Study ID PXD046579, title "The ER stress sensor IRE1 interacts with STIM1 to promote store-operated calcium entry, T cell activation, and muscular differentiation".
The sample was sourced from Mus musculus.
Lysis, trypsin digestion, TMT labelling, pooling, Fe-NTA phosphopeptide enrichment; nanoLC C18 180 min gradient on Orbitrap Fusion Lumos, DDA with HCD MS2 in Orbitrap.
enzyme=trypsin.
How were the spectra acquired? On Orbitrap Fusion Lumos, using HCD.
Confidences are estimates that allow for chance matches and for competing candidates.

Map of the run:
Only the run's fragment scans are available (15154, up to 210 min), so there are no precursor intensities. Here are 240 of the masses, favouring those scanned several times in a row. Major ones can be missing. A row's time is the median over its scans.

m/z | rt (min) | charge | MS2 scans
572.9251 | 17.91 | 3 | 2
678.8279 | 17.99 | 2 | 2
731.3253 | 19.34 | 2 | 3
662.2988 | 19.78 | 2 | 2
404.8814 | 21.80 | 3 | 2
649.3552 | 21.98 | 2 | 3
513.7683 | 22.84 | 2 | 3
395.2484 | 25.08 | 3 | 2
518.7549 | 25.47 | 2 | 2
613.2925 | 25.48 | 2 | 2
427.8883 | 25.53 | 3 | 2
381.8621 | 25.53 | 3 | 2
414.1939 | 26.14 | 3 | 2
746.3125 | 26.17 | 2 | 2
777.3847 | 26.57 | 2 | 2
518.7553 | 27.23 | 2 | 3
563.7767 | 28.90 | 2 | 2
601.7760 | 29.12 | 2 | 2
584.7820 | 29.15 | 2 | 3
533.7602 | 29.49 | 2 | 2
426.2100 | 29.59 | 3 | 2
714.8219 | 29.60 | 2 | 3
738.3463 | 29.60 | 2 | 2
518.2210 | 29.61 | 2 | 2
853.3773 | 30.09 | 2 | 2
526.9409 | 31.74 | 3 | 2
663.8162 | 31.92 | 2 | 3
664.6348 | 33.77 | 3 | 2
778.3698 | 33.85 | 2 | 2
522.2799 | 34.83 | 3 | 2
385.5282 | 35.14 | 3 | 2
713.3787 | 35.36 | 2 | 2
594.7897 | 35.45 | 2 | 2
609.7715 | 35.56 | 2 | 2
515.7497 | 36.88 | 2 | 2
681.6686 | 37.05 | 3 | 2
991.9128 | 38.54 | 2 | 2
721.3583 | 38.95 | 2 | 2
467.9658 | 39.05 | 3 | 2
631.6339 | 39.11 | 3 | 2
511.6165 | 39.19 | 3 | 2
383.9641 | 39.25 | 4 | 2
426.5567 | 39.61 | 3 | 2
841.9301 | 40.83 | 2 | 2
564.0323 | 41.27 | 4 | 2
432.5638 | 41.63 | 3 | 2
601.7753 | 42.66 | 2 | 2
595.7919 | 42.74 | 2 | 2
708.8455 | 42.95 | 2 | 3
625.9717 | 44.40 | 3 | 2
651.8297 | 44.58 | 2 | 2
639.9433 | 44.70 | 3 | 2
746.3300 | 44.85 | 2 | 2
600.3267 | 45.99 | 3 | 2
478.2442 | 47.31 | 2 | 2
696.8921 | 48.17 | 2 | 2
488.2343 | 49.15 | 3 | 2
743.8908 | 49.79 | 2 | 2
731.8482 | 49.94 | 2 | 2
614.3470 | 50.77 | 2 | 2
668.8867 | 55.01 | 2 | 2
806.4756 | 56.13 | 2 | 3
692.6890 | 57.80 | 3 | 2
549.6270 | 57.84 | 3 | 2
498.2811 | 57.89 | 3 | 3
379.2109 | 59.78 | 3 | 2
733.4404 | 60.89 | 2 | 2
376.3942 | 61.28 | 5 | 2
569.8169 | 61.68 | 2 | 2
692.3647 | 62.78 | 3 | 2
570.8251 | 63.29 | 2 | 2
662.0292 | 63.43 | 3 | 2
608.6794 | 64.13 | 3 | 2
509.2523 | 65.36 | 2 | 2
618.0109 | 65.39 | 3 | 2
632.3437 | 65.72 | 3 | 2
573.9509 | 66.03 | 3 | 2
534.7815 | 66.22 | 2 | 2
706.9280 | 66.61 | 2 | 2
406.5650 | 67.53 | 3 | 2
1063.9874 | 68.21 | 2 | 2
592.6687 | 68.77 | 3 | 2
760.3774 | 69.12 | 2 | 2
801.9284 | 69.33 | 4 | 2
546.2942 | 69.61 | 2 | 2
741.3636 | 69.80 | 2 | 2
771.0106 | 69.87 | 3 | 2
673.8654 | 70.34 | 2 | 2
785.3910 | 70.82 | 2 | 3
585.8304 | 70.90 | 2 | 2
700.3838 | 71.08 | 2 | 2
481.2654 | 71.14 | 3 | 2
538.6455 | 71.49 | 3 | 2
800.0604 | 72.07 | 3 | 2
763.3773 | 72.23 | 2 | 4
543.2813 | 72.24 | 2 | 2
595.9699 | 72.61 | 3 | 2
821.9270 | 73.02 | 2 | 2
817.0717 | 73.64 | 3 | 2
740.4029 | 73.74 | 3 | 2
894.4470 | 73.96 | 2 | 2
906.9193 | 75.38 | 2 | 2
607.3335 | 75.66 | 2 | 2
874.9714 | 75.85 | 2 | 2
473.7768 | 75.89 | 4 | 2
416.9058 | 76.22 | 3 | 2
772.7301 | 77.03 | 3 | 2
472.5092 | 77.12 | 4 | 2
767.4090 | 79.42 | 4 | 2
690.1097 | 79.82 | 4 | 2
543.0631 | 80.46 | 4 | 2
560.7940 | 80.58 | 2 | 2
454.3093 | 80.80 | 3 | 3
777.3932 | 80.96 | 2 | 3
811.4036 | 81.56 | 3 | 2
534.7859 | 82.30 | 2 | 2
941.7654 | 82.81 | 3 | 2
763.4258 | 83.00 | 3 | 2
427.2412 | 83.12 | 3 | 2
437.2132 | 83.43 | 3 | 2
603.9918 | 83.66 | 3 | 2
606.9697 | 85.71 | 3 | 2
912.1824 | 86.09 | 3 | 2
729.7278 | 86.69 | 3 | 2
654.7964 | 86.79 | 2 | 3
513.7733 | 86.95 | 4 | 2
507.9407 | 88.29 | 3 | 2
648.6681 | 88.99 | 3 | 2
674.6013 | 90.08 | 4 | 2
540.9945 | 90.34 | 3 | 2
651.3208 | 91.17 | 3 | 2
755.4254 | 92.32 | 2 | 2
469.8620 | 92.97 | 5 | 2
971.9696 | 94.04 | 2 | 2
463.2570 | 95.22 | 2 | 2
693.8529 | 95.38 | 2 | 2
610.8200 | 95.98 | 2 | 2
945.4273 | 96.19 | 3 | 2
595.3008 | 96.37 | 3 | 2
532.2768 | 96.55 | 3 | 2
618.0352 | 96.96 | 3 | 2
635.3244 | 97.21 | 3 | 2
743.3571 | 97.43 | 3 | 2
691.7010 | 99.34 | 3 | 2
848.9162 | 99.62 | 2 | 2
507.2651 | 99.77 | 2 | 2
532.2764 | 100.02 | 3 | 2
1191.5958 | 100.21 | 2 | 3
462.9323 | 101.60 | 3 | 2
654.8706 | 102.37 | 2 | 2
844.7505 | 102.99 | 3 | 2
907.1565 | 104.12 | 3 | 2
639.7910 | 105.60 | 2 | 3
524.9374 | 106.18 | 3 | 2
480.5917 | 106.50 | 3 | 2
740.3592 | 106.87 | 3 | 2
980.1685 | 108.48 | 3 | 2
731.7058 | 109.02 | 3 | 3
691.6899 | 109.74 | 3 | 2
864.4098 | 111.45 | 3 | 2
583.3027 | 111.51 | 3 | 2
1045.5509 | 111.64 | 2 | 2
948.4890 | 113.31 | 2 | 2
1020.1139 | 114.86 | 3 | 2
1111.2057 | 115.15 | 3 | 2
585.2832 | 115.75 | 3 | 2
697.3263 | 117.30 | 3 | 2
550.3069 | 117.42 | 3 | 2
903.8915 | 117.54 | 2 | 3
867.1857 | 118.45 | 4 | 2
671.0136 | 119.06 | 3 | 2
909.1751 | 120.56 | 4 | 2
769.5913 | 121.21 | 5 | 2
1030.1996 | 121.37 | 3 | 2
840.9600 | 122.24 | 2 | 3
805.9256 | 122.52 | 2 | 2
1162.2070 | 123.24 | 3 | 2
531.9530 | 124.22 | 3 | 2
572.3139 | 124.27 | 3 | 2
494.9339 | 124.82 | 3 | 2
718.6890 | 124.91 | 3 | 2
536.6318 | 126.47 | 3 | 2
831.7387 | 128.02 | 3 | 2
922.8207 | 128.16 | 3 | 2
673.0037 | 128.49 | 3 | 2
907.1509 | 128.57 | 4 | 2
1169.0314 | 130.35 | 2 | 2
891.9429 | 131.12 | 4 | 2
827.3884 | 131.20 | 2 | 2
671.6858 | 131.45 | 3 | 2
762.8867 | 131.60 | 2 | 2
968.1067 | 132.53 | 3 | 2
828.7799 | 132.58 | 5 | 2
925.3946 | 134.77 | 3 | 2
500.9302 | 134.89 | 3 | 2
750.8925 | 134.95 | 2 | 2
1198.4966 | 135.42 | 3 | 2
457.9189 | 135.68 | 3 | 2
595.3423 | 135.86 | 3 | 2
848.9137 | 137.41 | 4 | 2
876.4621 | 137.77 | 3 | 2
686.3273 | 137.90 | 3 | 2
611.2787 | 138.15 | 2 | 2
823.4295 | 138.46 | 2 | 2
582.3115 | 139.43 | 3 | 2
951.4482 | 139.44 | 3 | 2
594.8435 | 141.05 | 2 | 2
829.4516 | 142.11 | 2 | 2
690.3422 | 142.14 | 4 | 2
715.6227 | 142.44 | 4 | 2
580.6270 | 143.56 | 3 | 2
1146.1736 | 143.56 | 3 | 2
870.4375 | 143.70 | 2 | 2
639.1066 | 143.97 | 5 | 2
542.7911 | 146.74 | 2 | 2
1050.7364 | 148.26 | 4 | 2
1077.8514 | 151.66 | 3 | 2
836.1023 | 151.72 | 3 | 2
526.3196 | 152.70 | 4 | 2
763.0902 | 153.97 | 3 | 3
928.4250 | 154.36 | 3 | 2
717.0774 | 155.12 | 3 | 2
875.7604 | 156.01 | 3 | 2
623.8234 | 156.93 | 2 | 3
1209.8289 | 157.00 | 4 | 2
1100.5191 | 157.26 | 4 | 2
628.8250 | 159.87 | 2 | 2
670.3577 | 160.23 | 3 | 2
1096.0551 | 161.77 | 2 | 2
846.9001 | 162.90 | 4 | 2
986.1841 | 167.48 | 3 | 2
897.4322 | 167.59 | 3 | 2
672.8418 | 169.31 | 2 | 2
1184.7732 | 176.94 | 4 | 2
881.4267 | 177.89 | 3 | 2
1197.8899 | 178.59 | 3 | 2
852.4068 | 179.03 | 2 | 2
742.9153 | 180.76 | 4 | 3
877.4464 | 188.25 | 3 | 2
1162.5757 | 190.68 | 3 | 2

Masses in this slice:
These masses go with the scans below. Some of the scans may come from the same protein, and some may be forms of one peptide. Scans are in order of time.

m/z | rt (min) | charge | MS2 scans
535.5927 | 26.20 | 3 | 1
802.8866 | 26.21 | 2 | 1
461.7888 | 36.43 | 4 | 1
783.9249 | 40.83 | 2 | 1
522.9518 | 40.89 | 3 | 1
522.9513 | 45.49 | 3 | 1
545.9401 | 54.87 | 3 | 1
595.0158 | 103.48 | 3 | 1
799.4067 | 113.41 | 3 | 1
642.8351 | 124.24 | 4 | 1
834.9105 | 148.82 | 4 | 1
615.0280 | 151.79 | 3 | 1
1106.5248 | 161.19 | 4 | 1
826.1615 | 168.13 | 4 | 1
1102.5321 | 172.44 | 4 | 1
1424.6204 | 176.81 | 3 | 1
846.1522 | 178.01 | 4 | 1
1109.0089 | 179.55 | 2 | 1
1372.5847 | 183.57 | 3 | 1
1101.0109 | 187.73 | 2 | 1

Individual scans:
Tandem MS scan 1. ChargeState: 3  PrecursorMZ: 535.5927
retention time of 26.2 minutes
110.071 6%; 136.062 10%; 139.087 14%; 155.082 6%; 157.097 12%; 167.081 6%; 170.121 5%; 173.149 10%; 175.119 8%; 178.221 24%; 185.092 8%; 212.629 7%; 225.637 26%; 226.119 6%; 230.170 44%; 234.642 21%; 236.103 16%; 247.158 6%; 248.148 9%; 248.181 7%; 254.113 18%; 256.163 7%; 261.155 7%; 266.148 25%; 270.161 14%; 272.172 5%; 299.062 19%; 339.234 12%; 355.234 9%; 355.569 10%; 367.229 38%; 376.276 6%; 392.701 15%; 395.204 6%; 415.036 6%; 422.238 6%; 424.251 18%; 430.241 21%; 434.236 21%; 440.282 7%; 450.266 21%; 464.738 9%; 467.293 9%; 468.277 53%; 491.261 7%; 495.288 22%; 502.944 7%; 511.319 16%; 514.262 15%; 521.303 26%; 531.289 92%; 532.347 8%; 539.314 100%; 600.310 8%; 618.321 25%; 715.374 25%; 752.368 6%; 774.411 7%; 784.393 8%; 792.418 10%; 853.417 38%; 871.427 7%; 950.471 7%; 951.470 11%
Peak assignments:
m/z 434.236: y(4)
m/z 531.289: y(5)
m/z 266.148: y(5)(2+)
m/z 618.321: y(6)
m/z 715.374: y(7)
m/z 367.229: b(1)
m/z 468.277: b(2)
m/z 234.642: b(2)(2+)
m/z 539.314: b(3)
m/z 270.161: b(3)(2+)
m/z 514.262: y(5)-NH3
m/z 600.310: y(6)-H2O
m/z 784.393: y(8)-H3PO4
m/z 392.701: y(8)-H3PO4(2+)
m/z 871.427: y(9)-H3PO4
m/z 450.266: b(2)-H2O
m/z 225.637: b(2)-H2O(2+)
m/z 521.303: b(3)-H2O
m/z 261.155: b(3)-H2O(2+)
m/z 792.418: b(6)-H3PO4
m/z 339.234: a(1)
m/z 440.282: a(2)
m/z 511.319: a(3)
m/z 155.082: int PG
m/z 157.097: int PS-CO
m/z 167.081: int PS-H2O
m/z 185.092: int PS
m/z 110.071: imm H
m/z 230.170: intact tag
Candidate peptides:
#1 [+229.1629]-HTAPSS[+79.9663]PSPGTRT - fairly confident
From: Transforming growth factor-beta receptor-associated protein 1 (Tgfbrap1, Q3UR70)

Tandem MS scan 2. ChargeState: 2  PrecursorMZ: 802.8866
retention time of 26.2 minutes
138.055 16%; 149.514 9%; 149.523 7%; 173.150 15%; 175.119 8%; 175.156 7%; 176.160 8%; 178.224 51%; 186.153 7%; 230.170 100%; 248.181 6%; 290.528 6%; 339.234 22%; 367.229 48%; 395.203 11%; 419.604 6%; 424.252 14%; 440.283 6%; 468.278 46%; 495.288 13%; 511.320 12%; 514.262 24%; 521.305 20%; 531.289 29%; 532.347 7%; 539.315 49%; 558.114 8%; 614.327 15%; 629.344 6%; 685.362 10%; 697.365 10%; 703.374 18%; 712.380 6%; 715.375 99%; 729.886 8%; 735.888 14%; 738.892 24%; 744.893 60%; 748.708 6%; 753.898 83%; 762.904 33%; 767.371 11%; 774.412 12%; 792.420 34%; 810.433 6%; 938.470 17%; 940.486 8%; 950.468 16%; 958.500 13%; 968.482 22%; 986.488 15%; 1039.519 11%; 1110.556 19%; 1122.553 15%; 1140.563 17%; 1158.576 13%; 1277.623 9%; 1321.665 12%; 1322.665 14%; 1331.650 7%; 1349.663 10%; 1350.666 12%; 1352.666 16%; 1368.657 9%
The same neutral mass as scan 1, in a different charge state and at about the same time. Recurring here: that scan's b(1), b(2), b(3), y(5) and y(7).
Peak assignments:
m/z 531.289: y(5)
m/z 715.375: y(7)
m/z 367.229: b(1)
m/z 468.278: b(2)
m/z 539.315: b(3)
m/z 514.262: y(5)-NH3
m/z 697.365: y(7)-H2O
m/z 968.482: y(10)-H3PO4
m/z 1039.519: y(11)-H3PO4
m/z 1140.563: y(12)-H3PO4
m/z 521.305: b(3)-H2O
m/z 792.420: b(6)-H3PO4
m/z 339.234: a(1)
m/z 440.283: a(2)
m/z 511.320: a(3)
m/z 753.898: p-H3PO4(2+)
m/z 230.170: intact tag
Candidate peptides:
#1 [+229.1629]-HTAPSS[+79.9663]PSPGTRT - leaning
From: Transforming growth factor-beta receptor-associated protein 1 (Tgfbrap1, Q3UR70), if the peptide is right

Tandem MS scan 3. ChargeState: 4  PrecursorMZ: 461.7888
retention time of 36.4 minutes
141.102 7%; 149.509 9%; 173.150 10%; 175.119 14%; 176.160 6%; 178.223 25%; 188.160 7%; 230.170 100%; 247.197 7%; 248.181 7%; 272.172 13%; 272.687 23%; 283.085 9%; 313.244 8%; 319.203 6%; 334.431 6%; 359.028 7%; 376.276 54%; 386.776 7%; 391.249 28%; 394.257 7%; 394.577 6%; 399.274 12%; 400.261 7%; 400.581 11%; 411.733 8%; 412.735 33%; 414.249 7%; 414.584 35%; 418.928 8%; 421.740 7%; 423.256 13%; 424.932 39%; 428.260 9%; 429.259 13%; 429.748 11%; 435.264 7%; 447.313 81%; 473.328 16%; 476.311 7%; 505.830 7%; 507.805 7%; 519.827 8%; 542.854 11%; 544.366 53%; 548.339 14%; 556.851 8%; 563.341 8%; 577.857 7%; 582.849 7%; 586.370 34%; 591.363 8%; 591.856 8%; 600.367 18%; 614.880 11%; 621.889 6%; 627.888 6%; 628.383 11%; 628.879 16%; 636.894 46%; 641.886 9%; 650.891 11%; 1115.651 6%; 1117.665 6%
Peak assignments:
m/z 376.276: y(1)
m/z 447.313: y(2)
m/z 544.366: y(3)
m/z 272.687: y(3)(2+)
m/z 556.851: b(7)(2+)
m/z 600.367: b(8)(2+)
m/z 400.581: b(8)(3+)
m/z 650.891: b(9)(2+)
m/z 628.383: y(4)-NH3
m/z 429.748: y(7)-H2O(2+)
m/z 399.274: b(3)-NH3(2+)
m/z 476.311: b(5)-NH3(2+)
m/z 519.827: b(6)-NH3(2+)
m/z 548.339: b(7)-NH3(2+)
m/z 591.363: b(8)-H2O(2+)
m/z 591.856: b(8)-NH3(2+)
m/z 641.886: b(9)-H2O(2+)
m/z 230.170: intact tag
Candidate peptides:
#1 [+229.1629]-K[+229.1629]ARPGSGSTPAK[+229.1629] - fairly confident
From: U3 small nucleolar RNA-associated protein 18 homolog (Utp18, Q5SSI6)

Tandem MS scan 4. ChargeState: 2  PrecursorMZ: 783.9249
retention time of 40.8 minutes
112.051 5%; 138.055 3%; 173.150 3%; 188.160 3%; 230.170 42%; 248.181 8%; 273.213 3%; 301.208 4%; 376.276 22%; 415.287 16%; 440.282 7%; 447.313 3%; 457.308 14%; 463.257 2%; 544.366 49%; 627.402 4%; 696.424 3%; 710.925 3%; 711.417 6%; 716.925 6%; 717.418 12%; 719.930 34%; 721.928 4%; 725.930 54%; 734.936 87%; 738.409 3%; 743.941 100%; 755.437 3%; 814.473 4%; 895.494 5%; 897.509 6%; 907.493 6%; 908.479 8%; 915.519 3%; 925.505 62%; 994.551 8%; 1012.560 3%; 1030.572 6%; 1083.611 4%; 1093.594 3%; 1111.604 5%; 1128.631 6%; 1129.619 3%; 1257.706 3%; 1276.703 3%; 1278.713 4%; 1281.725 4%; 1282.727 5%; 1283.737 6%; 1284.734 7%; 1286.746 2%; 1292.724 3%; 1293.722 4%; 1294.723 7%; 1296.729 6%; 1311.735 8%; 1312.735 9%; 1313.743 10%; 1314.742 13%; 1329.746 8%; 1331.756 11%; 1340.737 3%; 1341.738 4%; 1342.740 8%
Compared with scan 3, this peptide measures about 277.29 Da lighter. The peaks in common include scan 3's y(1), y(2) and y(3).
Peak assignments:
m/z 376.276: y(1)
m/z 447.313: y(2)
m/z 544.366: y(3)
m/z 301.208: b(1)
m/z 457.308: b(2)
m/z 755.437: b(6)
m/z 627.402: y(4)-H3PO4
m/z 915.519: y(8)-H3PO4
m/z 1012.560: y(9)-H3PO4
m/z 440.282: b(2)-NH3
m/z 738.409: b(6)-NH3
m/z 925.505: b(8)-H3PO4
m/z 463.257: b(8)-H3PO4(2+)
m/z 1093.594: b(10)-H3PO4
m/z 273.213: a(1)
m/z 734.936: p-H3PO4(2+)
m/z 230.170: intact tag
Candidate peptides:
#1 [+229.1629]-ARPGSGST[+79.9663]PAK[+229.1629] - fairly confident
#2 [+229.1629]-ARPGSGS[+79.9663]TPAK[+229.1629] - doubtful
From: U3 small nucleolar RNA-associated protein 18 homolog (Utp18, Q5SSI6)

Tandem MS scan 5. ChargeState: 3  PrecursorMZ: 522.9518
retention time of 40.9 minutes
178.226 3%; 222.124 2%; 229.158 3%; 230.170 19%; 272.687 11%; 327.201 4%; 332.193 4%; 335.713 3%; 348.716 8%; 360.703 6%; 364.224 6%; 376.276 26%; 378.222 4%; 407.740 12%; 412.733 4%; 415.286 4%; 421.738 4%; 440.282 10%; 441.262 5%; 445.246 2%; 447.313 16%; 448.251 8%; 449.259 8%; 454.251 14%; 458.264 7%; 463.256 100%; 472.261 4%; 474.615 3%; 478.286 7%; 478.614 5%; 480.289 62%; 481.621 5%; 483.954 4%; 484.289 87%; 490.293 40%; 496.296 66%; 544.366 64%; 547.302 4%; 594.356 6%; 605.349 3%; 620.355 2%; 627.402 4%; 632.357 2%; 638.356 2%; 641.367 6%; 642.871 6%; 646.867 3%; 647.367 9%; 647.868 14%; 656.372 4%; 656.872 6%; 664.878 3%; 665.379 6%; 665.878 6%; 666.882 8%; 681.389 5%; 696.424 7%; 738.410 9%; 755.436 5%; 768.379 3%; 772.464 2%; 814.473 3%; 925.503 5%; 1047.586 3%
Same neutral mass as scan 4, at another charge and at about the same time. Shared peaks include scan 4's b(6), y(1), y(2) and y(3).
Peak assignments:
m/z 376.276: y(1)
m/z 447.313: y(2)
m/z 544.366: y(3)
m/z 272.687: y(3)(2+)
m/z 229.158: b(2)(2+)
m/z 755.436: b(6)
m/z 378.222: b(6)(2+)
m/z 421.738: b(7)(2+)
m/z 627.402: y(4)-H3PO4
m/z 440.282: b(2)-NH3
m/z 594.356: b(4)-NH3
m/z 681.389: b(5)-NH3
m/z 738.410: b(6)-NH3
m/z 412.733: b(7)-H2O(2+)
m/z 925.503: b(8)-H3PO4
m/z 463.256: b(8)-H3PO4(2+)
m/z 547.302: b(10)-H3PO4(2+)
m/z 490.293: p-H3PO4(3+)
m/z 230.170: intact tag
Candidate peptides:
#1 [+229.1629]-ARPGSGST[+79.9663]PAK[+229.1629] - fairly confident
#2 [+229.1629]-ARPGSGS[+79.9663]TPAK[+229.1629] - doubtful
From: U3 small nucleolar RNA-associated protein 18 homolog (Utp18, Q5SSI6)

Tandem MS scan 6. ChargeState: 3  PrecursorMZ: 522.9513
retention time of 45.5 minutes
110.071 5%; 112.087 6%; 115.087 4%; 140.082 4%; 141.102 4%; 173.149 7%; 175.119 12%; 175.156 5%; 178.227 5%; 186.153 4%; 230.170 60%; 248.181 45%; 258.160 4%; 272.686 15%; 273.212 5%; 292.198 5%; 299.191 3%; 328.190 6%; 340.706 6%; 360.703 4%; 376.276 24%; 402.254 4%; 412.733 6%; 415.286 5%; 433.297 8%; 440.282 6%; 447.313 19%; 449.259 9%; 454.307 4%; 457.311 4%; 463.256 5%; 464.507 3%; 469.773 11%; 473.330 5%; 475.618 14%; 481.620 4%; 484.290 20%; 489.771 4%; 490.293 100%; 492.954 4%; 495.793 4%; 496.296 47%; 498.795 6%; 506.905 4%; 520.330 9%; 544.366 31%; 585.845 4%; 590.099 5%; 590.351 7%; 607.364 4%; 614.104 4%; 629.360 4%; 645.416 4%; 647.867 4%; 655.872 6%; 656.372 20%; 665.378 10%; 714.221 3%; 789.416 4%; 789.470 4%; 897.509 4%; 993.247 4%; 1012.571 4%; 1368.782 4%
Same precursor as scan 5, but 5 min later. A modification may sit on another residue here, which would move the fragments between the two sites. Shared peaks include that scan's y(1), y(2), y(3) and y(3)(2+).
Peak assignments:
m/z 376.276: y(1)
m/z 447.313: y(2)
m/z 544.366: y(3)
m/z 272.686: y(3)(2+)
m/z 645.416: y(4)
m/z 789.470: y(6)
m/z 457.311: b(2)
m/z 1012.571: y(9)-H3PO4
m/z 440.282: b(2)-NH3
m/z 340.706: b(5)-H3PO4(2+)
m/z 412.733: b(7)-H3PO4(2+)
m/z 463.256: b(8)-H3PO4(2+)
m/z 273.212: a(1)
m/z 490.293: p-H3PO4(3+)
m/z 112.087: imm R-NH3
m/z 230.170: intact tag
Candidate peptides:
#1 [+229.1629]-ARPGS[+79.9663]GSTPAK[+229.1629] - confident
From: U3 small nucleolar RNA-associated protein 18 homolog (Utp18, Q5SSI6)

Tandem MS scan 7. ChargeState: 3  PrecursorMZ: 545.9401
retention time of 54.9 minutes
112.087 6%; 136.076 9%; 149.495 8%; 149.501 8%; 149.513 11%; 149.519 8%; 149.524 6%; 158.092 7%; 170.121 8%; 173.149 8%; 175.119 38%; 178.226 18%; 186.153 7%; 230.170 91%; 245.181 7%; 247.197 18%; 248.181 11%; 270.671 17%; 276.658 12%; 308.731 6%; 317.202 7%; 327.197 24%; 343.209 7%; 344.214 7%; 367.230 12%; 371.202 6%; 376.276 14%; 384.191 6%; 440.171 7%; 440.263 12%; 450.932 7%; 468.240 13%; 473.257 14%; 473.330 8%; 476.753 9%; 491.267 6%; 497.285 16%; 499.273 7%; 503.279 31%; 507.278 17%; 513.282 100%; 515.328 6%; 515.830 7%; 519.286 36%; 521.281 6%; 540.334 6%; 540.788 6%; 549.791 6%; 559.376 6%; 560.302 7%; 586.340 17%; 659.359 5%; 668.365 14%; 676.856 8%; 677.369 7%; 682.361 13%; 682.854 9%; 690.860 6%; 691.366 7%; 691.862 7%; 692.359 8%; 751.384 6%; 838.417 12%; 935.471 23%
Peak assignments:
m/z 175.119: y(1)
m/z 343.209: y(3)
m/z 440.263: y(4)
m/z 497.285: y(5)
m/z 327.197: y(6)(2+)
m/z 476.753: y(9)(2+)
m/z 317.202: b(1)
m/z 158.092: y(1)-NH3
m/z 751.384: y(7)-NH3
m/z 838.417: y(8)-NH3
m/z 935.471: y(9)-NH3
m/z 468.240: y(9)-NH3(2+)
m/z 473.257: b(3)-H3PO4
m/z 586.340: b(4)-H3PO4
m/z 521.281: b(8)-H3PO4(2+)
m/z 549.791: b(9)-H3PO4(2+)
m/z 682.361: b(12)-H3PO4(2+)
m/z 513.282: p-H3PO4(3+)
m/z 112.087: imm R-NH3
m/z 230.170: intact tag
Candidate peptides:
#1 [+229.1629]-SS[+79.9663]SLPSDRGPPAR - tentative
#2 [+229.1629]-SSS[+79.9663]LPSDRGPPAR - tentative
#3 [+229.1629]-S[+79.9663]SSLPSDRGPPAR - doubtful
From: DENN domain-containing protein 4C (Dennd4c, A6H8H2)

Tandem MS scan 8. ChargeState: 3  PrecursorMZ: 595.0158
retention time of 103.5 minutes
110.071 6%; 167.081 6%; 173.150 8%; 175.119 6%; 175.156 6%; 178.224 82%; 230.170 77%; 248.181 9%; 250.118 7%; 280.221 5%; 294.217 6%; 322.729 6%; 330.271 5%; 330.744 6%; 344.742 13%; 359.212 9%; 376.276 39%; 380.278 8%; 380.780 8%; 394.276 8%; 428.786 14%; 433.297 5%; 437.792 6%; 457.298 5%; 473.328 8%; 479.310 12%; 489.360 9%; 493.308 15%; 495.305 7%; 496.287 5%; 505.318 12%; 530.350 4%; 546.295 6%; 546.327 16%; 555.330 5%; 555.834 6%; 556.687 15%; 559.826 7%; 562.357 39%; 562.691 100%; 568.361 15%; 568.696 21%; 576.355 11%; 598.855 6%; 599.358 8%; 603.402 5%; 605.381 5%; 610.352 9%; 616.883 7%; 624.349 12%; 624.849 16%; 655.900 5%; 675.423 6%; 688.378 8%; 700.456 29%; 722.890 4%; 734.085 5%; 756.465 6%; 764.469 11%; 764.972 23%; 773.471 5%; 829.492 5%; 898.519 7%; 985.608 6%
Peak assignments:
m/z 376.276: y(1)
m/z 489.360: y(2)
m/z 603.402: y(3)
m/z 700.456: y(4)
m/z 829.492: y(5)
m/z 294.217: b(1)(2+)
m/z 344.742: b(2)(2+)
m/z 394.276: b(3)(2+)
m/z 898.519: y(6)-H3PO4
m/z 428.786: b(4)-H3PO4(2+)
m/z 985.608: b(5)-H3PO4
m/z 493.308: b(5)-H3PO4(2+)
m/z 598.855: b(7)-H3PO4(2+)
m/z 562.357: p-H3PO4(3+)
m/z 230.170: intact tag
m/z 599.358: b(7)-H3PO4(2+) M+1
Candidate peptides:
#1 [+229.1629]-K[+229.1629]TVS[+79.9663]EPNLK[+229.1629] - confident
From: Histone deacetylase 7 (Hdac7, Q8C2B3)

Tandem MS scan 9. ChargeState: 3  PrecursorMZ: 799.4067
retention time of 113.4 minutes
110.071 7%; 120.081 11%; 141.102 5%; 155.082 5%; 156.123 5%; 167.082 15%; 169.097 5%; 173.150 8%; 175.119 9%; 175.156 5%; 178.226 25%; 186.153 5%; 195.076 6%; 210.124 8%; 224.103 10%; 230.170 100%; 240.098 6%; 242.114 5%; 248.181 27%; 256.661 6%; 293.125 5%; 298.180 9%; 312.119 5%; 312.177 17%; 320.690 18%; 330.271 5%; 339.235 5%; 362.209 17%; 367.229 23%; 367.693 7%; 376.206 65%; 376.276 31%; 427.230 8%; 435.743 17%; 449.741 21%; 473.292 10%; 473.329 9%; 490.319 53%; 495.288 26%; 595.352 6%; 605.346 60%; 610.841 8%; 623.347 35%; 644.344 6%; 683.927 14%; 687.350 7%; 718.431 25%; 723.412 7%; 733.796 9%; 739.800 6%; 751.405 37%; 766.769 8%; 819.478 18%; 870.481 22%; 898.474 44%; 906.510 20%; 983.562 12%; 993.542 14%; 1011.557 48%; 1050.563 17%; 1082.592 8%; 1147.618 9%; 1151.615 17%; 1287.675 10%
Peak assignments:
m/z 376.276: y(1)
m/z 490.319: y(2)
m/z 605.346: y(3)
m/z 718.431: y(4)
m/z 819.478: y(5)
m/z 906.510: y(6)
m/z 993.542: y(7)
m/z 1050.563: y(8)
m/z 1147.618: y(9)
m/z 367.229: b(1)
m/z 495.288: b(2)
m/z 623.347: b(3)
m/z 312.177: b(3)(2+)
m/z 751.405: b(4)
m/z 376.206: b(4)(2+)
m/z 898.474: b(5)
m/z 449.741: b(5)(2+)
m/z 1011.557: b(6)
m/z 1082.592: b(7)
m/z 473.292: y(2)-NH3
m/z 1287.675: y(11)-H3PO4
m/z 644.344: y(11)-H3PO4(2+)
m/z 367.693: b(4)-NH3(2+)
m/z 1151.615: b(8)-H3PO4
m/z 339.235: a(1)
m/z 595.352: a(3)
m/z 723.412: a(4)
m/z 870.481: a(5)
m/z 983.562: a(6)
m/z 155.082: int PG
m/z 224.103: int PGS-H2O
m/z 242.114: int PGS
m/z 110.071: imm H
m/z 120.081: imm F
m/z 230.170: intact tag
Candidate peptides:
#1 [+229.1629]-HQQQFLAS[+79.9663]PGSSTIDNK[+229.1629] - confident
From: Exportin-4 (Xpo4, Q9ESJ0)

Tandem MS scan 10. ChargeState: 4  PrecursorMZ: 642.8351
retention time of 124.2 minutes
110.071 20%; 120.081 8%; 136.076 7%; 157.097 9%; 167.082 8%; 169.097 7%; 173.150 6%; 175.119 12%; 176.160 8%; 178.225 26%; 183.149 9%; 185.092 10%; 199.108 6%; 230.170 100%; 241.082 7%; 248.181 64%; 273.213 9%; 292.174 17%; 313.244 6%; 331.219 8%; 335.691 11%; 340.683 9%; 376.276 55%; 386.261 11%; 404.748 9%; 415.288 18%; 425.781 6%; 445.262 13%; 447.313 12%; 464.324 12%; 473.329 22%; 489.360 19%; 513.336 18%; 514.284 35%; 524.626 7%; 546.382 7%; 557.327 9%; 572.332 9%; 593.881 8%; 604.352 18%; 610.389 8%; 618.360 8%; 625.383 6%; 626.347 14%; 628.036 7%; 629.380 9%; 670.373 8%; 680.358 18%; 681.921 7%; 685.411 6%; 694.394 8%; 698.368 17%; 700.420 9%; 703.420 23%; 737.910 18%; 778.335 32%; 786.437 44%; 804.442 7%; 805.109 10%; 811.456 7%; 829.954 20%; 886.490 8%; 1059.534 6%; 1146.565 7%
Peak assignments: none
Candidate peptides: unknown

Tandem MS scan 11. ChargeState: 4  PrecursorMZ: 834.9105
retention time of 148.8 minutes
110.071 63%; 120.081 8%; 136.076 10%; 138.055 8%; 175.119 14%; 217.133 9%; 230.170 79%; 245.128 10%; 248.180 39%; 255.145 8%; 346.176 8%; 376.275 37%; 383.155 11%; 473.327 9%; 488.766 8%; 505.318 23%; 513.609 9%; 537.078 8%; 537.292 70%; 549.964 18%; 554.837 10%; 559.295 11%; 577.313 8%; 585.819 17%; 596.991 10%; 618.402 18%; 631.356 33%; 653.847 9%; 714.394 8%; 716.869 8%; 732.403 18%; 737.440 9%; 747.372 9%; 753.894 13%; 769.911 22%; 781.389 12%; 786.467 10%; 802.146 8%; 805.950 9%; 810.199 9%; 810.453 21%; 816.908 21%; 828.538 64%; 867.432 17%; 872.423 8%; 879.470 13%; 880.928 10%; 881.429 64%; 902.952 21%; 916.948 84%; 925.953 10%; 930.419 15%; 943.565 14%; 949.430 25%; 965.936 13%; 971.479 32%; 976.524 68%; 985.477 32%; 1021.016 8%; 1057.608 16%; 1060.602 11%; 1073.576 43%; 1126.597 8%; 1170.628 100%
Peak assignments:
m/z 175.119: y(1)
m/z 631.356: y(5)
m/z 732.403: y(6)
m/z 879.470: y(7)
m/z 976.524: y(8)
m/z 488.766: y(8)(2+)
m/z 1073.576: y(9)
m/z 537.292: y(9)(2+)
m/z 1170.628: y(10)
m/z 585.819: y(10)(2+)
m/z 747.372: b(5)
m/z 949.430: b(7)
m/z 653.847: b(8)(2+)
m/z 930.419: b(13)(2+)
m/z 965.936: b(14)(2+)
m/z 255.145: y(2)-NH3
m/z 714.394: y(6)-H2O
m/z 716.869: b(10)-H3PO4(2+)
m/z 781.389: b(11)-H3PO4(2+)
m/z 816.908: b(12)-H3PO4(2+)
m/z 881.429: b(13)-H3PO4(2+)
m/z 916.948: b(14)-H3PO4(2+)
m/z 985.477: b(15)-H3PO4(2+)
m/z 217.133: int PF-CO
m/z 245.128: int PF
m/z 346.176: int PFT
m/z 110.071: imm H
m/z 120.081: imm F
m/z 136.076: imm Y
m/z 230.170: intact tag
Candidate peptides:
#1 [+229.1629]-TEESASDK[+229.1629]GS[+79.9663]EAEAHVPPPFTPYVPR - fairly confident
#2 [+229.1629]-T[+79.9663]EESASDK[+229.1629]GSEAEAHVPPPFTPYVPR - doubtful
From: Mechanosensitive cation channel TMEM63A (Tmem63a, Q91YT8)

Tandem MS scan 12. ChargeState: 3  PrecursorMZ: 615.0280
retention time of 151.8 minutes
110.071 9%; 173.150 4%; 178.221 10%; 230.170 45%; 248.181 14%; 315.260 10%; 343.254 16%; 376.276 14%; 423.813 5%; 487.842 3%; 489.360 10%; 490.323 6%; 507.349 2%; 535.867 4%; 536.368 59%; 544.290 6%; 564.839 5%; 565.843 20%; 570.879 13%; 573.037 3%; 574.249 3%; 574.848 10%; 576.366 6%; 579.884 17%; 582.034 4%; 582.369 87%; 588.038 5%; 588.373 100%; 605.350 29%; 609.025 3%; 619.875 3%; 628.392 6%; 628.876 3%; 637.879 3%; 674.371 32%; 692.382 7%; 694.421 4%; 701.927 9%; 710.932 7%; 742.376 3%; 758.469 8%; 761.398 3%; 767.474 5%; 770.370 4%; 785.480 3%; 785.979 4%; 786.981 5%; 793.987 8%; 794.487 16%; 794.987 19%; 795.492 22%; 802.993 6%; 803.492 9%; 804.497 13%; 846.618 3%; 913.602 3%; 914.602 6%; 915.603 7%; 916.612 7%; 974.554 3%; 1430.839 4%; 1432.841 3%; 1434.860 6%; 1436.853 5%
Peak assignments:
m/z 376.276: y(1)
m/z 489.360: y(2)
m/z 846.618: y(3)
m/z 423.813: y(3)(2+)
m/z 487.842: y(4)(2+)
m/z 536.368: y(5)(2+)
m/z 343.254: b(1)
m/z 490.323: b(2)
m/z 605.350: b(3)
m/z 570.879: y(6)-H3PO4(2+)
m/z 628.392: y(7)-H3PO4(2+)
m/z 701.927: y(8)-H3PO4(2+)
m/z 674.371: b(4)-H3PO4
m/z 628.876: b(7)-H3PO4(2+)
m/z 315.260: a(1)
m/z 582.369: p-H3PO4(3+)
m/z 609.025: p-H2O(3+)
m/z 230.170: intact tag
Candidate peptides:
#1 [+229.1629]-LFDS[+79.9663]PQK[+229.1629]LK[+229.1629] - confident
From: DENN domain-containing protein 4C (Dennd4c, A6H8H2)

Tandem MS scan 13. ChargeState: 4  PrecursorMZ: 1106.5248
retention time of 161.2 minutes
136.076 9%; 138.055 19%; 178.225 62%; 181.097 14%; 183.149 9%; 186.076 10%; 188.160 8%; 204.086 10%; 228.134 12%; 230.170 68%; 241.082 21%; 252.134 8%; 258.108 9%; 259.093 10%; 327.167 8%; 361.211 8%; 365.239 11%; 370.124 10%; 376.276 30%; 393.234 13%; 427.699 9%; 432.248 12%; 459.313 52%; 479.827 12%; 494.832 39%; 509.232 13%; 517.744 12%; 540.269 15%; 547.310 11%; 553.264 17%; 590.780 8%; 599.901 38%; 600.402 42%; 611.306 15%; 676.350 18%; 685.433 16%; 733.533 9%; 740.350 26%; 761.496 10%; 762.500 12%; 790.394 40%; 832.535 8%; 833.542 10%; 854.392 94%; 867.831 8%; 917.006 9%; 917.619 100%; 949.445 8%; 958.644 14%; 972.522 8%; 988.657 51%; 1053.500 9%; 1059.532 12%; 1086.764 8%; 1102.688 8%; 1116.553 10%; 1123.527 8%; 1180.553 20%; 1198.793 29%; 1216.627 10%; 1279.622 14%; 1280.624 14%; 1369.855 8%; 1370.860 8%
Peak assignments:
m/z 376.276: y(1)
m/z 733.533: y(2)
m/z 917.619: y(4)
m/z 459.313: y(4)(2+)
m/z 988.657: y(5)
m/z 494.832: y(5)(2+)
m/z 1198.793: y(7)
m/z 599.901: y(7)(2+)
m/z 1369.855: y(9)
m/z 685.433: y(9)(2+)
m/z 393.234: b(1)
m/z 540.269: b(2)
m/z 611.306: b(3)
m/z 740.350: b(4)
m/z 854.392: b(5)
m/z 1123.527: b(8)
m/z 1180.553: b(9)
m/z 1279.622: b(10)
m/z 1216.627: y(18)-H3PO4(2+)
m/z 547.310: b(3)-CH4SO
m/z 676.350: b(4)-CH4SO
m/z 790.394: b(5)-CH4SO
m/z 1059.532: b(8)-CH4SO
m/z 1116.553: b(9)-CH4SO
m/z 365.239: a(1)
m/z 228.134: int VQ
m/z 241.082: int EE-H2O
m/z 258.108: int QE
m/z 259.093: int EE
m/z 327.167: int PTAG
m/z 136.076: imm Y
m/z 230.170: intact tag
m/z 600.402: y(7)(2+) M+1
m/z 1280.624: b(10) M+1
m/z 1370.860: y(9) M+1
Candidate peptides:
#1 [+229.1629]-YM[+15.9949]AENPTAGVVQEEEEDNLEYDS[+79.9663]DGNPIAPSK[+229.1629]K[+229.1629] - leaning
#2 [+229.1629]-YM[+15.9949]AENPTAGVVQEEEEDNLEY[+79.9663]DSDGNPIAPSK[+229.1629]K[+229.1629] - doubtful
From: ATP-dependent RNA helicase DDX42 (Ddx42, Q810A7)

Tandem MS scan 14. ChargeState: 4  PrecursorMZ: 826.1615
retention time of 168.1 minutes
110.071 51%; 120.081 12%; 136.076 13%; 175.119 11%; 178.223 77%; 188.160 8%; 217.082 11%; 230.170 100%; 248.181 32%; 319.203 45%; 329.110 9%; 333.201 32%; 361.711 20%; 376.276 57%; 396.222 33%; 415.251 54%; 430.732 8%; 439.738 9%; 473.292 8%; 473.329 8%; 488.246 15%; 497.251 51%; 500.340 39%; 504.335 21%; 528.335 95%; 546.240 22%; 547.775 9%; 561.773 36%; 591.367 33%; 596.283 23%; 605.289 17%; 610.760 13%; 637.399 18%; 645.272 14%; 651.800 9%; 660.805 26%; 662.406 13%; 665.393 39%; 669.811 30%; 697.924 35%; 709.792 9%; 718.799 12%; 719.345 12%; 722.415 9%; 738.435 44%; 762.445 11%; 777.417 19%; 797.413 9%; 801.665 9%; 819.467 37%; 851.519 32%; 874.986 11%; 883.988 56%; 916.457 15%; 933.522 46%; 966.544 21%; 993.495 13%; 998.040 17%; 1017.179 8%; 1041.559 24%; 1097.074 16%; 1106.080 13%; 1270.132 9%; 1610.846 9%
Peak assignments:
m/z 376.276: y(1)
m/z 504.335: y(2)
m/z 591.367: y(3)
m/z 738.435: y(4)
m/z 851.519: y(5)
m/z 966.544: y(6)
m/z 662.406: y(7)(2+)
m/z 697.924: y(8)(2+)
m/z 762.445: y(9)(2+)
m/z 819.467: y(10)(2+)
m/z 883.988: y(11)(2+)
m/z 933.522: y(12)(2+)
m/z 998.040: y(13)(2+)
m/z 1041.559: y(14)(2+)
m/z 1106.080: y(15)(2+)
m/z 415.251: b(2)
m/z 528.335: b(3)
m/z 665.393: b(4)
m/z 333.201: b(4)(2+)
m/z 722.415: b(5)
m/z 361.711: b(5)(2+)
m/z 546.240: b(8)(2+)
m/z 610.760: b(9)(2+)
m/z 718.799: b(11)(2+)
m/z 874.986: y(11)-H2O(2+)
m/z 1097.074: y(15)-H2O(2+)
m/z 1270.132: y(19)-H3PO4(2+)
m/z 396.222: b(6)-H3PO4(2+)
m/z 439.738: b(7)-H3PO4(2+)
m/z 993.495: b(8)-H3PO4
m/z 497.251: b(8)-H3PO4(2+)
m/z 561.773: b(9)-H3PO4(2+)
m/z 605.289: b(10)-H3PO4(2+)
m/z 645.272: b(10)-H2O(2+)
m/z 669.811: b(11)-H3PO4(2+)
m/z 709.792: b(11)-H2O(2+)
m/z 719.345: b(12)-H3PO4(2+)
m/z 500.340: a(3)
m/z 637.399: a(4)
m/z 801.665: p-H3PO4(4+)
m/z 217.082: int ES
m/z 473.292: int K[+229.1629]D
m/z 110.071: imm H
m/z 120.081: imm F
m/z 230.170: intact tag
Candidate peptides:
#1 [+229.1629]-GQLHGS[+79.9663]SDESEVENEAK[+229.1629]DIFSQK[+229.1629] - fairly confident
#2 [+229.1629]-GQLHGSS[+79.9663]DESEVENEAK[+229.1629]DIFSQK[+229.1629] - doubtful
From: U3 small nucleolar RNA-associated protein 18 homolog (Utp18, Q5SSI6)

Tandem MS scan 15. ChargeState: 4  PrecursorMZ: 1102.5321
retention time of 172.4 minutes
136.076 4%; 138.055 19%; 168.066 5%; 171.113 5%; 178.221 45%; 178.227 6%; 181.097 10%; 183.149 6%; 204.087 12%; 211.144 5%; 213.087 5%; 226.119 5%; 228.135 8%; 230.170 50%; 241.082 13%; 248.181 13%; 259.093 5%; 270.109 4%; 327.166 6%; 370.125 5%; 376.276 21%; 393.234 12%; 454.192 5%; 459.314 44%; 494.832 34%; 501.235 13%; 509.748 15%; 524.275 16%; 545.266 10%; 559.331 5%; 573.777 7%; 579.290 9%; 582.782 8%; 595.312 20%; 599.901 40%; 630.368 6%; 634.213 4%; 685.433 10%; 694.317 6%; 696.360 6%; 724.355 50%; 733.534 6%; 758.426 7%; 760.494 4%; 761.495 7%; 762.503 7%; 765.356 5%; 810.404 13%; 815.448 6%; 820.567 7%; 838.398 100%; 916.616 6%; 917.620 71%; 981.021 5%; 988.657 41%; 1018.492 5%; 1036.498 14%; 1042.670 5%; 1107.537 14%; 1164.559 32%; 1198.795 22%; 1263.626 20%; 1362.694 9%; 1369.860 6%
Peak assignments:
m/z 376.276: y(1)
m/z 733.534: y(2)
m/z 820.567: y(3)
m/z 917.620: y(4)
m/z 459.314: y(4)(2+)
m/z 988.657: y(5)
m/z 494.832: y(5)(2+)
m/z 1198.795: y(7)
m/z 599.901: y(7)(2+)
m/z 1369.860: y(9)
m/z 685.433: y(9)(2+)
m/z 393.234: b(1)
m/z 524.275: b(2)
m/z 595.312: b(3)
m/z 724.355: b(4)
m/z 838.398: b(5)
m/z 1036.498: b(7)
m/z 1107.537: b(8)
m/z 1164.559: b(9)
m/z 1263.626: b(10)
m/z 1362.694: b(11)
m/z 981.021: y(14)-H3PO4(2+)
m/z 1018.492: b(7)-H2O
m/z 696.360: a(4)
m/z 810.404: a(5)
m/z 183.149: int PI-CO
m/z 211.144: int PI
m/z 228.135: int VQ
m/z 241.082: int EE-H2O
m/z 259.093: int EE
m/z 327.166: int PTAG
m/z 136.076: imm Y
m/z 230.170: intact tag
Candidate peptides:
#1 [+229.1629]-YMAENPTAGVVQEEEEDNLEYDS[+79.9663]DGNPIAPSK[+229.1629]K[+229.1629] - leaning
#2 [+229.1629]-YMAENPTAGVVQEEEEDNLEY[+79.9663]DSDGNPIAPSK[+229.1629]K[+229.1629] - doubtful
From: ATP-dependent RNA helicase DDX42 (Ddx42, Q810A7)

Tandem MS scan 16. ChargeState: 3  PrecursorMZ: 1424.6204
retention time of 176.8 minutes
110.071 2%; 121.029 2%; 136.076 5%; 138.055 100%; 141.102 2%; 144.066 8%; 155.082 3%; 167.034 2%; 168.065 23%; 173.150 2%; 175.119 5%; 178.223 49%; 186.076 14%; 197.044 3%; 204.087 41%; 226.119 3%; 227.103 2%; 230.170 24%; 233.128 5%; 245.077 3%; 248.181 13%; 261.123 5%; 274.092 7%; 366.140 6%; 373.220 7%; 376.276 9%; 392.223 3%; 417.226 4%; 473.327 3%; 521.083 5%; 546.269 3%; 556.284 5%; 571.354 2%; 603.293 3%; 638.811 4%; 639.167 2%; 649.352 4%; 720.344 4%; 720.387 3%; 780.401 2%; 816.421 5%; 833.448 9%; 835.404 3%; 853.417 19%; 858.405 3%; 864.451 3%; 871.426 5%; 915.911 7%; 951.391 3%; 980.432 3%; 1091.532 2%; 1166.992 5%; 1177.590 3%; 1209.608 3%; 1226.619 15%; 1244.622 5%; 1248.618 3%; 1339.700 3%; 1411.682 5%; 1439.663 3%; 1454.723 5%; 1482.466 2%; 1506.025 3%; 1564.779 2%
Peak assignments:
m/z 175.119: y(1)
m/z 373.220: y(3)
m/z 951.391: y(8)
m/z 571.354: b(3)
m/z 833.448: b(5)
m/z 417.226: b(5)(2+)
m/z 1091.532: b(7)
m/z 546.269: b(7)(2+)
m/z 603.293: b(8)(2+)
m/z 638.811: b(9)(2+)
m/z 1439.663: b(10)
m/z 720.344: b(10)(2+)
m/z 858.405: b(12)(2+)
m/z 915.911: b(13)(2+)
m/z 980.432: b(14)(2+)
m/z 1166.992: b(17)(2+)
m/z 556.284: y(5)-H3PO4
m/z 853.417: y(8)-H3PO4
m/z 1226.619: y(11)-H3PO4
m/z 1339.700: y(12)-H3PO4
m/z 1454.723: y(13)-H3PO4
m/z 816.421: b(5)-NH3
m/z 1411.682: a(10)
m/z 136.076: imm Y
m/z 230.170: intact tag
Candidate peptides:
#1 [+229.1629]-RANFDEENAYFEDEEEDSSNVDLPYIPAENS[+79.9663]PTR - confident
From: ATP-dependent RNA helicase DDX42 (Ddx42, Q810A7)

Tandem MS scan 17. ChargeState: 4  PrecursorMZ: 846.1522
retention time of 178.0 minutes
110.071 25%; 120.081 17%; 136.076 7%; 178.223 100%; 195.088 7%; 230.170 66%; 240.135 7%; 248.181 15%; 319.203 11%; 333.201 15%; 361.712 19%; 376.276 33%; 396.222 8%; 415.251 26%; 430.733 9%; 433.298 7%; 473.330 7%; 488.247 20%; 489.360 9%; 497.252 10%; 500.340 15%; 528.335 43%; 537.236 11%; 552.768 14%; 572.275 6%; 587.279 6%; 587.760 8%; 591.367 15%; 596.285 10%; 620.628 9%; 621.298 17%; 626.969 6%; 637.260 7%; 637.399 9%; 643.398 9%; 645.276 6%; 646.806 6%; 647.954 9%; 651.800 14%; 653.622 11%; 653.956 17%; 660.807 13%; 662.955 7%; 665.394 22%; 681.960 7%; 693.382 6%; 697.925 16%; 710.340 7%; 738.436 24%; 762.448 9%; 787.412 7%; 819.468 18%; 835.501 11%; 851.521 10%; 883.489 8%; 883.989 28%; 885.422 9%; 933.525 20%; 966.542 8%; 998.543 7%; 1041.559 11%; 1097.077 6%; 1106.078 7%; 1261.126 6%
Relative to scan 14, the neutral mass is about 79.96 Da heavier. Shared peaks include scan 14's y(6), y(8)(2+), y(9)(2+), y(10)(2+), y(11)(2+), y(12)(2+), y(14)(2+) and y(15)(2+).
Peak assignments:
m/z 376.276: y(1)
m/z 591.367: y(3)
m/z 738.436: y(4)
m/z 851.521: y(5)
m/z 966.542: y(6)
m/z 697.925: y(8)(2+)
m/z 762.448: y(9)(2+)
m/z 819.468: y(10)(2+)
m/z 883.989: y(11)(2+)
m/z 933.525: y(12)(2+)
m/z 1041.559: y(14)(2+)
m/z 1106.078: y(15)(2+)
m/z 415.251: b(2)
m/z 528.335: b(3)
m/z 665.394: b(4)
m/z 333.201: b(4)(2+)
m/z 361.712: b(5)(2+)
m/z 1097.077: y(15)-H2O(2+)
m/z 396.222: b(6)-H3PO4(2+)
m/z 537.236: b(8)-H3PO4(2+)
m/z 645.276: b(10)-H3PO4(2+)
m/z 500.340: a(3)
m/z 637.399: a(4)
m/z 195.088: int HG
m/z 110.071: imm H
m/z 120.081: imm F
m/z 230.170: intact tag
Candidate peptides:
#1 [+229.1629]-GQLHGS[+79.9663]S[+79.9663]DESEVENEAK[+229.1629]DIFSQK[+229.1629] - leaning
#2 [+229.1629]-GQLHGS[+79.9663]SDES[+79.9663]EVENEAK[+229.1629]DIFSQK[+229.1629] - doubtful
From: U3 small nucleolar RNA-associated protein 18 homolog (Utp18, Q5SSI6)

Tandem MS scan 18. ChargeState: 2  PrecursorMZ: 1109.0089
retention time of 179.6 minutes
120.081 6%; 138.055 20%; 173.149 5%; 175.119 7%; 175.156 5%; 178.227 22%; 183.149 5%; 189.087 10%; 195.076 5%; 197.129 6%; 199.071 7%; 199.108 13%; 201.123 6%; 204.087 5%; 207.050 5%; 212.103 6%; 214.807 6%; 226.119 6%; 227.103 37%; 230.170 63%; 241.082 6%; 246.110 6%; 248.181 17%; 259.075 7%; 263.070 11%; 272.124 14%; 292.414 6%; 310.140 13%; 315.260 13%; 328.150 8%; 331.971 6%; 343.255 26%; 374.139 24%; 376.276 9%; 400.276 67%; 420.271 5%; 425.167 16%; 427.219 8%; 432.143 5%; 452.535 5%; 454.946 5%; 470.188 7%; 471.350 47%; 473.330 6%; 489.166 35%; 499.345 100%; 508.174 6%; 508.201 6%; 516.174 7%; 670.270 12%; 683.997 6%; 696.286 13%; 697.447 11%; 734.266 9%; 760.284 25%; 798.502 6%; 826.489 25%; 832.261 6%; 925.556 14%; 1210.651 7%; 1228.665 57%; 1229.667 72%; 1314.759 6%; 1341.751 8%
Peak assignments:
m/z 343.255: b(1)
m/z 400.276: b(2)
m/z 499.345: b(3)
m/z 697.447: b(5)
m/z 826.489: b(6)
m/z 925.556: b(7)
m/z 1228.665: b(10)
m/z 1341.751: b(11)
m/z 189.087: y(2)-H3PO4
m/z 1210.651: b(10)-H2O
m/z 315.260: a(1)
m/z 471.350: a(3)
m/z 310.140: int PTE-H2O
m/z 328.150: int PTE
m/z 374.139: int PEM[+15.9949]
m/z 427.219: int VPTE
m/z 489.166: int PEM[+15.9949]D
m/z 230.170: intact tag
m/z 1229.667: b(10) M+1
Candidate peptides:
#1 [+229.1629]-LGVPTEVSTDIPEM[+15.9949]DTS[+79.9663]T - tentative
#2 [+229.1629]-LGVPTEVSTDIPEM[+15.9949]DT[+79.9663]ST - tentative
From: Zinc finger protein 593 (Znf593, Q9DB42)

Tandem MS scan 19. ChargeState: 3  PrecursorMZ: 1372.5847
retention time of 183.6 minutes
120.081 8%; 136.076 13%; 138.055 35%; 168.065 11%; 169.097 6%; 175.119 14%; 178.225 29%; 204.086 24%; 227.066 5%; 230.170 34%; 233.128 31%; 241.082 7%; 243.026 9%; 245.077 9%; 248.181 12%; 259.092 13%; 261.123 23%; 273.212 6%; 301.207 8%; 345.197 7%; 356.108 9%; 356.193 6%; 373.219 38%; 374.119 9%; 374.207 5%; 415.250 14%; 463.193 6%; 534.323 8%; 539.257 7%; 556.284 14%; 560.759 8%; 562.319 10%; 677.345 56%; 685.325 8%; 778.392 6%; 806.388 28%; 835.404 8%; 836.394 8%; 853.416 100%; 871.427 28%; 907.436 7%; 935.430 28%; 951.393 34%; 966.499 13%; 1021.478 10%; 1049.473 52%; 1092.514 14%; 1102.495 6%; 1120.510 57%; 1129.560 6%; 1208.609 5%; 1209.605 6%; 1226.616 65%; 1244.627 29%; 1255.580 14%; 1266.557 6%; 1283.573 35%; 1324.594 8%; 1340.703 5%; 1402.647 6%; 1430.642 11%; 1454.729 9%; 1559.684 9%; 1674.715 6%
Against scan 16, the neutral mass is about 156.11 Da lighter. The peaks in common include scan 16's y(1), y(3) and y(8). Shifted by that mass: scan 16's b(3) to 415.250 (b(2) here), b(5) to 677.345 (b(4) here), b(7) to 935.430 (b(6) here), b(10) to 1283.573 (b(9) here).
Peak assignments:
m/z 175.119: y(1)
m/z 373.219: y(3)
m/z 951.393: y(8)
m/z 1324.594: y(11)
m/z 301.207: b(1)
m/z 415.250: b(2)
m/z 562.319: b(3)
m/z 677.345: b(4)
m/z 806.388: b(5)
m/z 935.430: b(6)
m/z 1049.473: b(7)
m/z 1120.510: b(8)
m/z 1283.573: b(9)
m/z 1430.642: b(10)
m/z 1559.684: b(11)
m/z 1674.715: b(12)
m/z 356.193: y(3)-NH3
m/z 556.284: y(5)-H3PO4
m/z 685.325: y(6)-H3PO4
m/z 853.416: y(8)-H3PO4
m/z 966.499: y(9)-H3PO4
m/z 1129.560: y(10)-H3PO4
m/z 1226.616: y(11)-H3PO4
m/z 1454.729: y(13)-H3PO4
m/z 1102.495: b(8)-H2O
m/z 1266.557: b(9)-NH3
m/z 273.212: a(1)
m/z 534.323: a(3)
m/z 778.392: a(5)
m/z 907.436: a(6)
m/z 1021.478: a(7)
m/z 1092.514: a(8)
m/z 1255.580: a(9)
m/z 1402.647: a(10)
m/z 169.097: int PA
m/z 227.066: int DE-H2O
m/z 233.128: int PY-CO
m/z 241.082: int EE-H2O
m/z 245.077: int DE
m/z 259.092: int EE
m/z 261.123: int PY
m/z 356.108: int DEE-H2O
m/z 374.119: int DEE
m/z 374.207: int LPY
m/z 120.081: imm F
m/z 136.076: imm Y
m/z 230.170: intact tag
Candidate peptides:
#1 [+229.1629]-ANFDEENAYFEDEEEDSSNVDLPYIPAENS[+79.9663]PTR - confident
From: ATP-dependent RNA helicase DDX42 (Ddx42, Q810A7)

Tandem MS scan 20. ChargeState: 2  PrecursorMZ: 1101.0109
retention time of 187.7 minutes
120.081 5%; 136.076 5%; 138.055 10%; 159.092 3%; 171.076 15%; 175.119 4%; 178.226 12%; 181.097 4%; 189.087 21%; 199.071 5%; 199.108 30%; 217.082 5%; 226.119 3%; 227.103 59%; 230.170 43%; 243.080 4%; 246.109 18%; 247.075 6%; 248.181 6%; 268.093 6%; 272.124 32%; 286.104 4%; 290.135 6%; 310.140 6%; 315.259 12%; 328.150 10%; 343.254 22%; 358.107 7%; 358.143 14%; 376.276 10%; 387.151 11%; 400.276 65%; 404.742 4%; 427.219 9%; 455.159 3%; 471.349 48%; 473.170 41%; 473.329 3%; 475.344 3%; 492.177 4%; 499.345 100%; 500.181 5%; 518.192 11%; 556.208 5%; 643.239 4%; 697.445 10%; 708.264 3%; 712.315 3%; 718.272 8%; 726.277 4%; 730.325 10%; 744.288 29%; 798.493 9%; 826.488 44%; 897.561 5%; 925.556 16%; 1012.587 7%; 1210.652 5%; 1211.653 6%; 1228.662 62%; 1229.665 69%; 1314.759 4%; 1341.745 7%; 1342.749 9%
Peak assignments:
m/z 343.254: b(1)
m/z 400.276: b(2)
m/z 499.345: b(3)
m/z 697.445: b(5)
m/z 826.488: b(6)
m/z 925.556: b(7)
m/z 1012.587: b(8)
m/z 1228.662: b(10)
m/z 1341.745: b(11)
m/z 189.087: y(2)-H3PO4
m/z 290.135: y(3)-H3PO4
m/z 1210.652: b(10)-H2O
m/z 315.259: a(1)
m/z 471.349: a(3)
m/z 798.493: a(6)
m/z 897.561: a(7)
m/z 181.097: int PT-H2O
m/z 199.071: int TD-H2O
m/z 199.108: int PT
m/z 217.082: int TD
m/z 227.103: int PE
m/z 247.075: int MD
m/z 310.140: int PTE-H2O
m/z 328.150: int PTE
m/z 358.143: int PEM
m/z 427.219: int VPTE
m/z 473.170: int PEMD
m/z 230.170: intact tag
m/z 1211.653: b(10)-H2O M+1
m/z 1229.665: b(10) M+1
m/z 1342.749: b(11) M+1
Candidate peptides:
#1 [+229.1629]-LGVPTEVSTDIPEMDTS[+79.9663]T - leaning
#2 [+229.1629]-LGVPTEVSTDIPEMDT[+79.9663]ST - doubtful
From: Zinc finger protein 593 (Znf593, Q9DB42)

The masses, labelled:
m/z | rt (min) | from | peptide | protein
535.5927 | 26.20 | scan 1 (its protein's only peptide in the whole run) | [+229.1629]-HTAPSS[+79.9663]PSPGTRT | Tgfbrap1 (rests on one peptide)
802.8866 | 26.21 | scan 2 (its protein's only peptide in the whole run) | [+229.1629]-HTAPSS[+79.9663]PSPGTRT (uncertain) | Tgfbrap1, if the peptide is right (rests on one peptide)
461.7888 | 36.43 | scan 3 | [+229.1629]-K[+229.1629]ARPGSGSTPAK[+229.1629] | Utp18
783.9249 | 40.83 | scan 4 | [+229.1629]-ARPGSGST[+79.9663]PAK[+229.1629] (site uncertain) | Utp18
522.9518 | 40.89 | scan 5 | [+229.1629]-ARPGSGST[+79.9663]PAK[+229.1629] (site uncertain) | Utp18
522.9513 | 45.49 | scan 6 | [+229.1629]-ARPGS[+79.9663]GSTPAK[+229.1629] | Utp18
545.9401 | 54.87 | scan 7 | [+229.1629]-SS[+79.9663]SLPSDRGPPAR (site uncertain) | Dennd4c
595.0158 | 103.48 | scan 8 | [+229.1629]-K[+229.1629]TVS[+79.9663]EPNLK[+229.1629] | Hdac7
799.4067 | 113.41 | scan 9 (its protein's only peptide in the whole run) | [+229.1629]-HQQQFLAS[+79.9663]PGSSTIDNK[+229.1629] | Xpo4 (rests on one peptide)
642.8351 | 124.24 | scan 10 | unknown | -
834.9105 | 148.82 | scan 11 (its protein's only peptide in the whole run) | [+229.1629]-TEESASDK[+229.1629]GS[+79.9663]EAEAHVPPPFTPYVPR (site uncertain) | Tmem63a (rests on one peptide)
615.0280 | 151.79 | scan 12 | [+229.1629]-LFDS[+79.9663]PQK[+229.1629]LK[+229.1629] | Dennd4c
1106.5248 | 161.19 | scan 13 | [+229.1629]-YM[+15.9949]AENPTAGVVQEEEEDNLEYDS[+79.9663]DGNPIAPSK[+229.1629]K[+229.1629] (site uncertain) | Ddx42
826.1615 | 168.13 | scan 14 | [+229.1629]-GQLHGS[+79.9663]SDESEVENEAK[+229.1629]DIFSQK[+229.1629] (site uncertain) | Utp18
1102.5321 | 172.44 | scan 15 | [+229.1629]-YMAENPTAGVVQEEEEDNLEYDS[+79.9663]DGNPIAPSK[+229.1629]K[+229.1629] (site uncertain) | Ddx42
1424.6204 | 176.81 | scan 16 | [+229.1629]-RANFDEENAYFEDEEEDSSNVDLPYIPAENS[+79.9663]PTR | Ddx42
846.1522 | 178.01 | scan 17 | [+229.1629]-GQLHGS[+79.9663]S[+79.9663]DESEVENEAK[+229.1629]DIFSQK[+229.1629] (site uncertain) | Utp18
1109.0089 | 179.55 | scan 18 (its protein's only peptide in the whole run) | [+229.1629]-LGVPTEVSTDIPEM[+15.9949]DTS[+79.9663]T (site uncertain) | Znf593 (rests on one peptide)
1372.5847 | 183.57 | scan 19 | [+229.1629]-ANFDEENAYFEDEEEDSSNVDLPYIPAENS[+79.9663]PTR | Ddx42
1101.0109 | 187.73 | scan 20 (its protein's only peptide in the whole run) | [+229.1629]-LGVPTEVSTDIPEMDTS[+79.9663]T (site uncertain) | Znf593 (rests on one peptide)

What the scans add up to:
- Scans 3, 4, 5, 6, 14 and 17: 3 peptides of U3 small nucleolar RNA-associated protein 18 homolog (Utp18, Q5SSI6). These scans cover residues 22-33 and 109-131 of its 552 residues.
- Scans 7 and 12: 2 peptides of DENN domain-containing protein 4C (Dennd4c, A6H8H2). These scans cover residues 717-725 and 1272-1284 of its 1906 residues.
- Scans 13, 15, 16 and 19: 3 peptides of ATP-dependent RNA helicase DDX42 (Ddx42, Q810A7). These scans cover residues 66-99 and 163-195 of its 929 residues.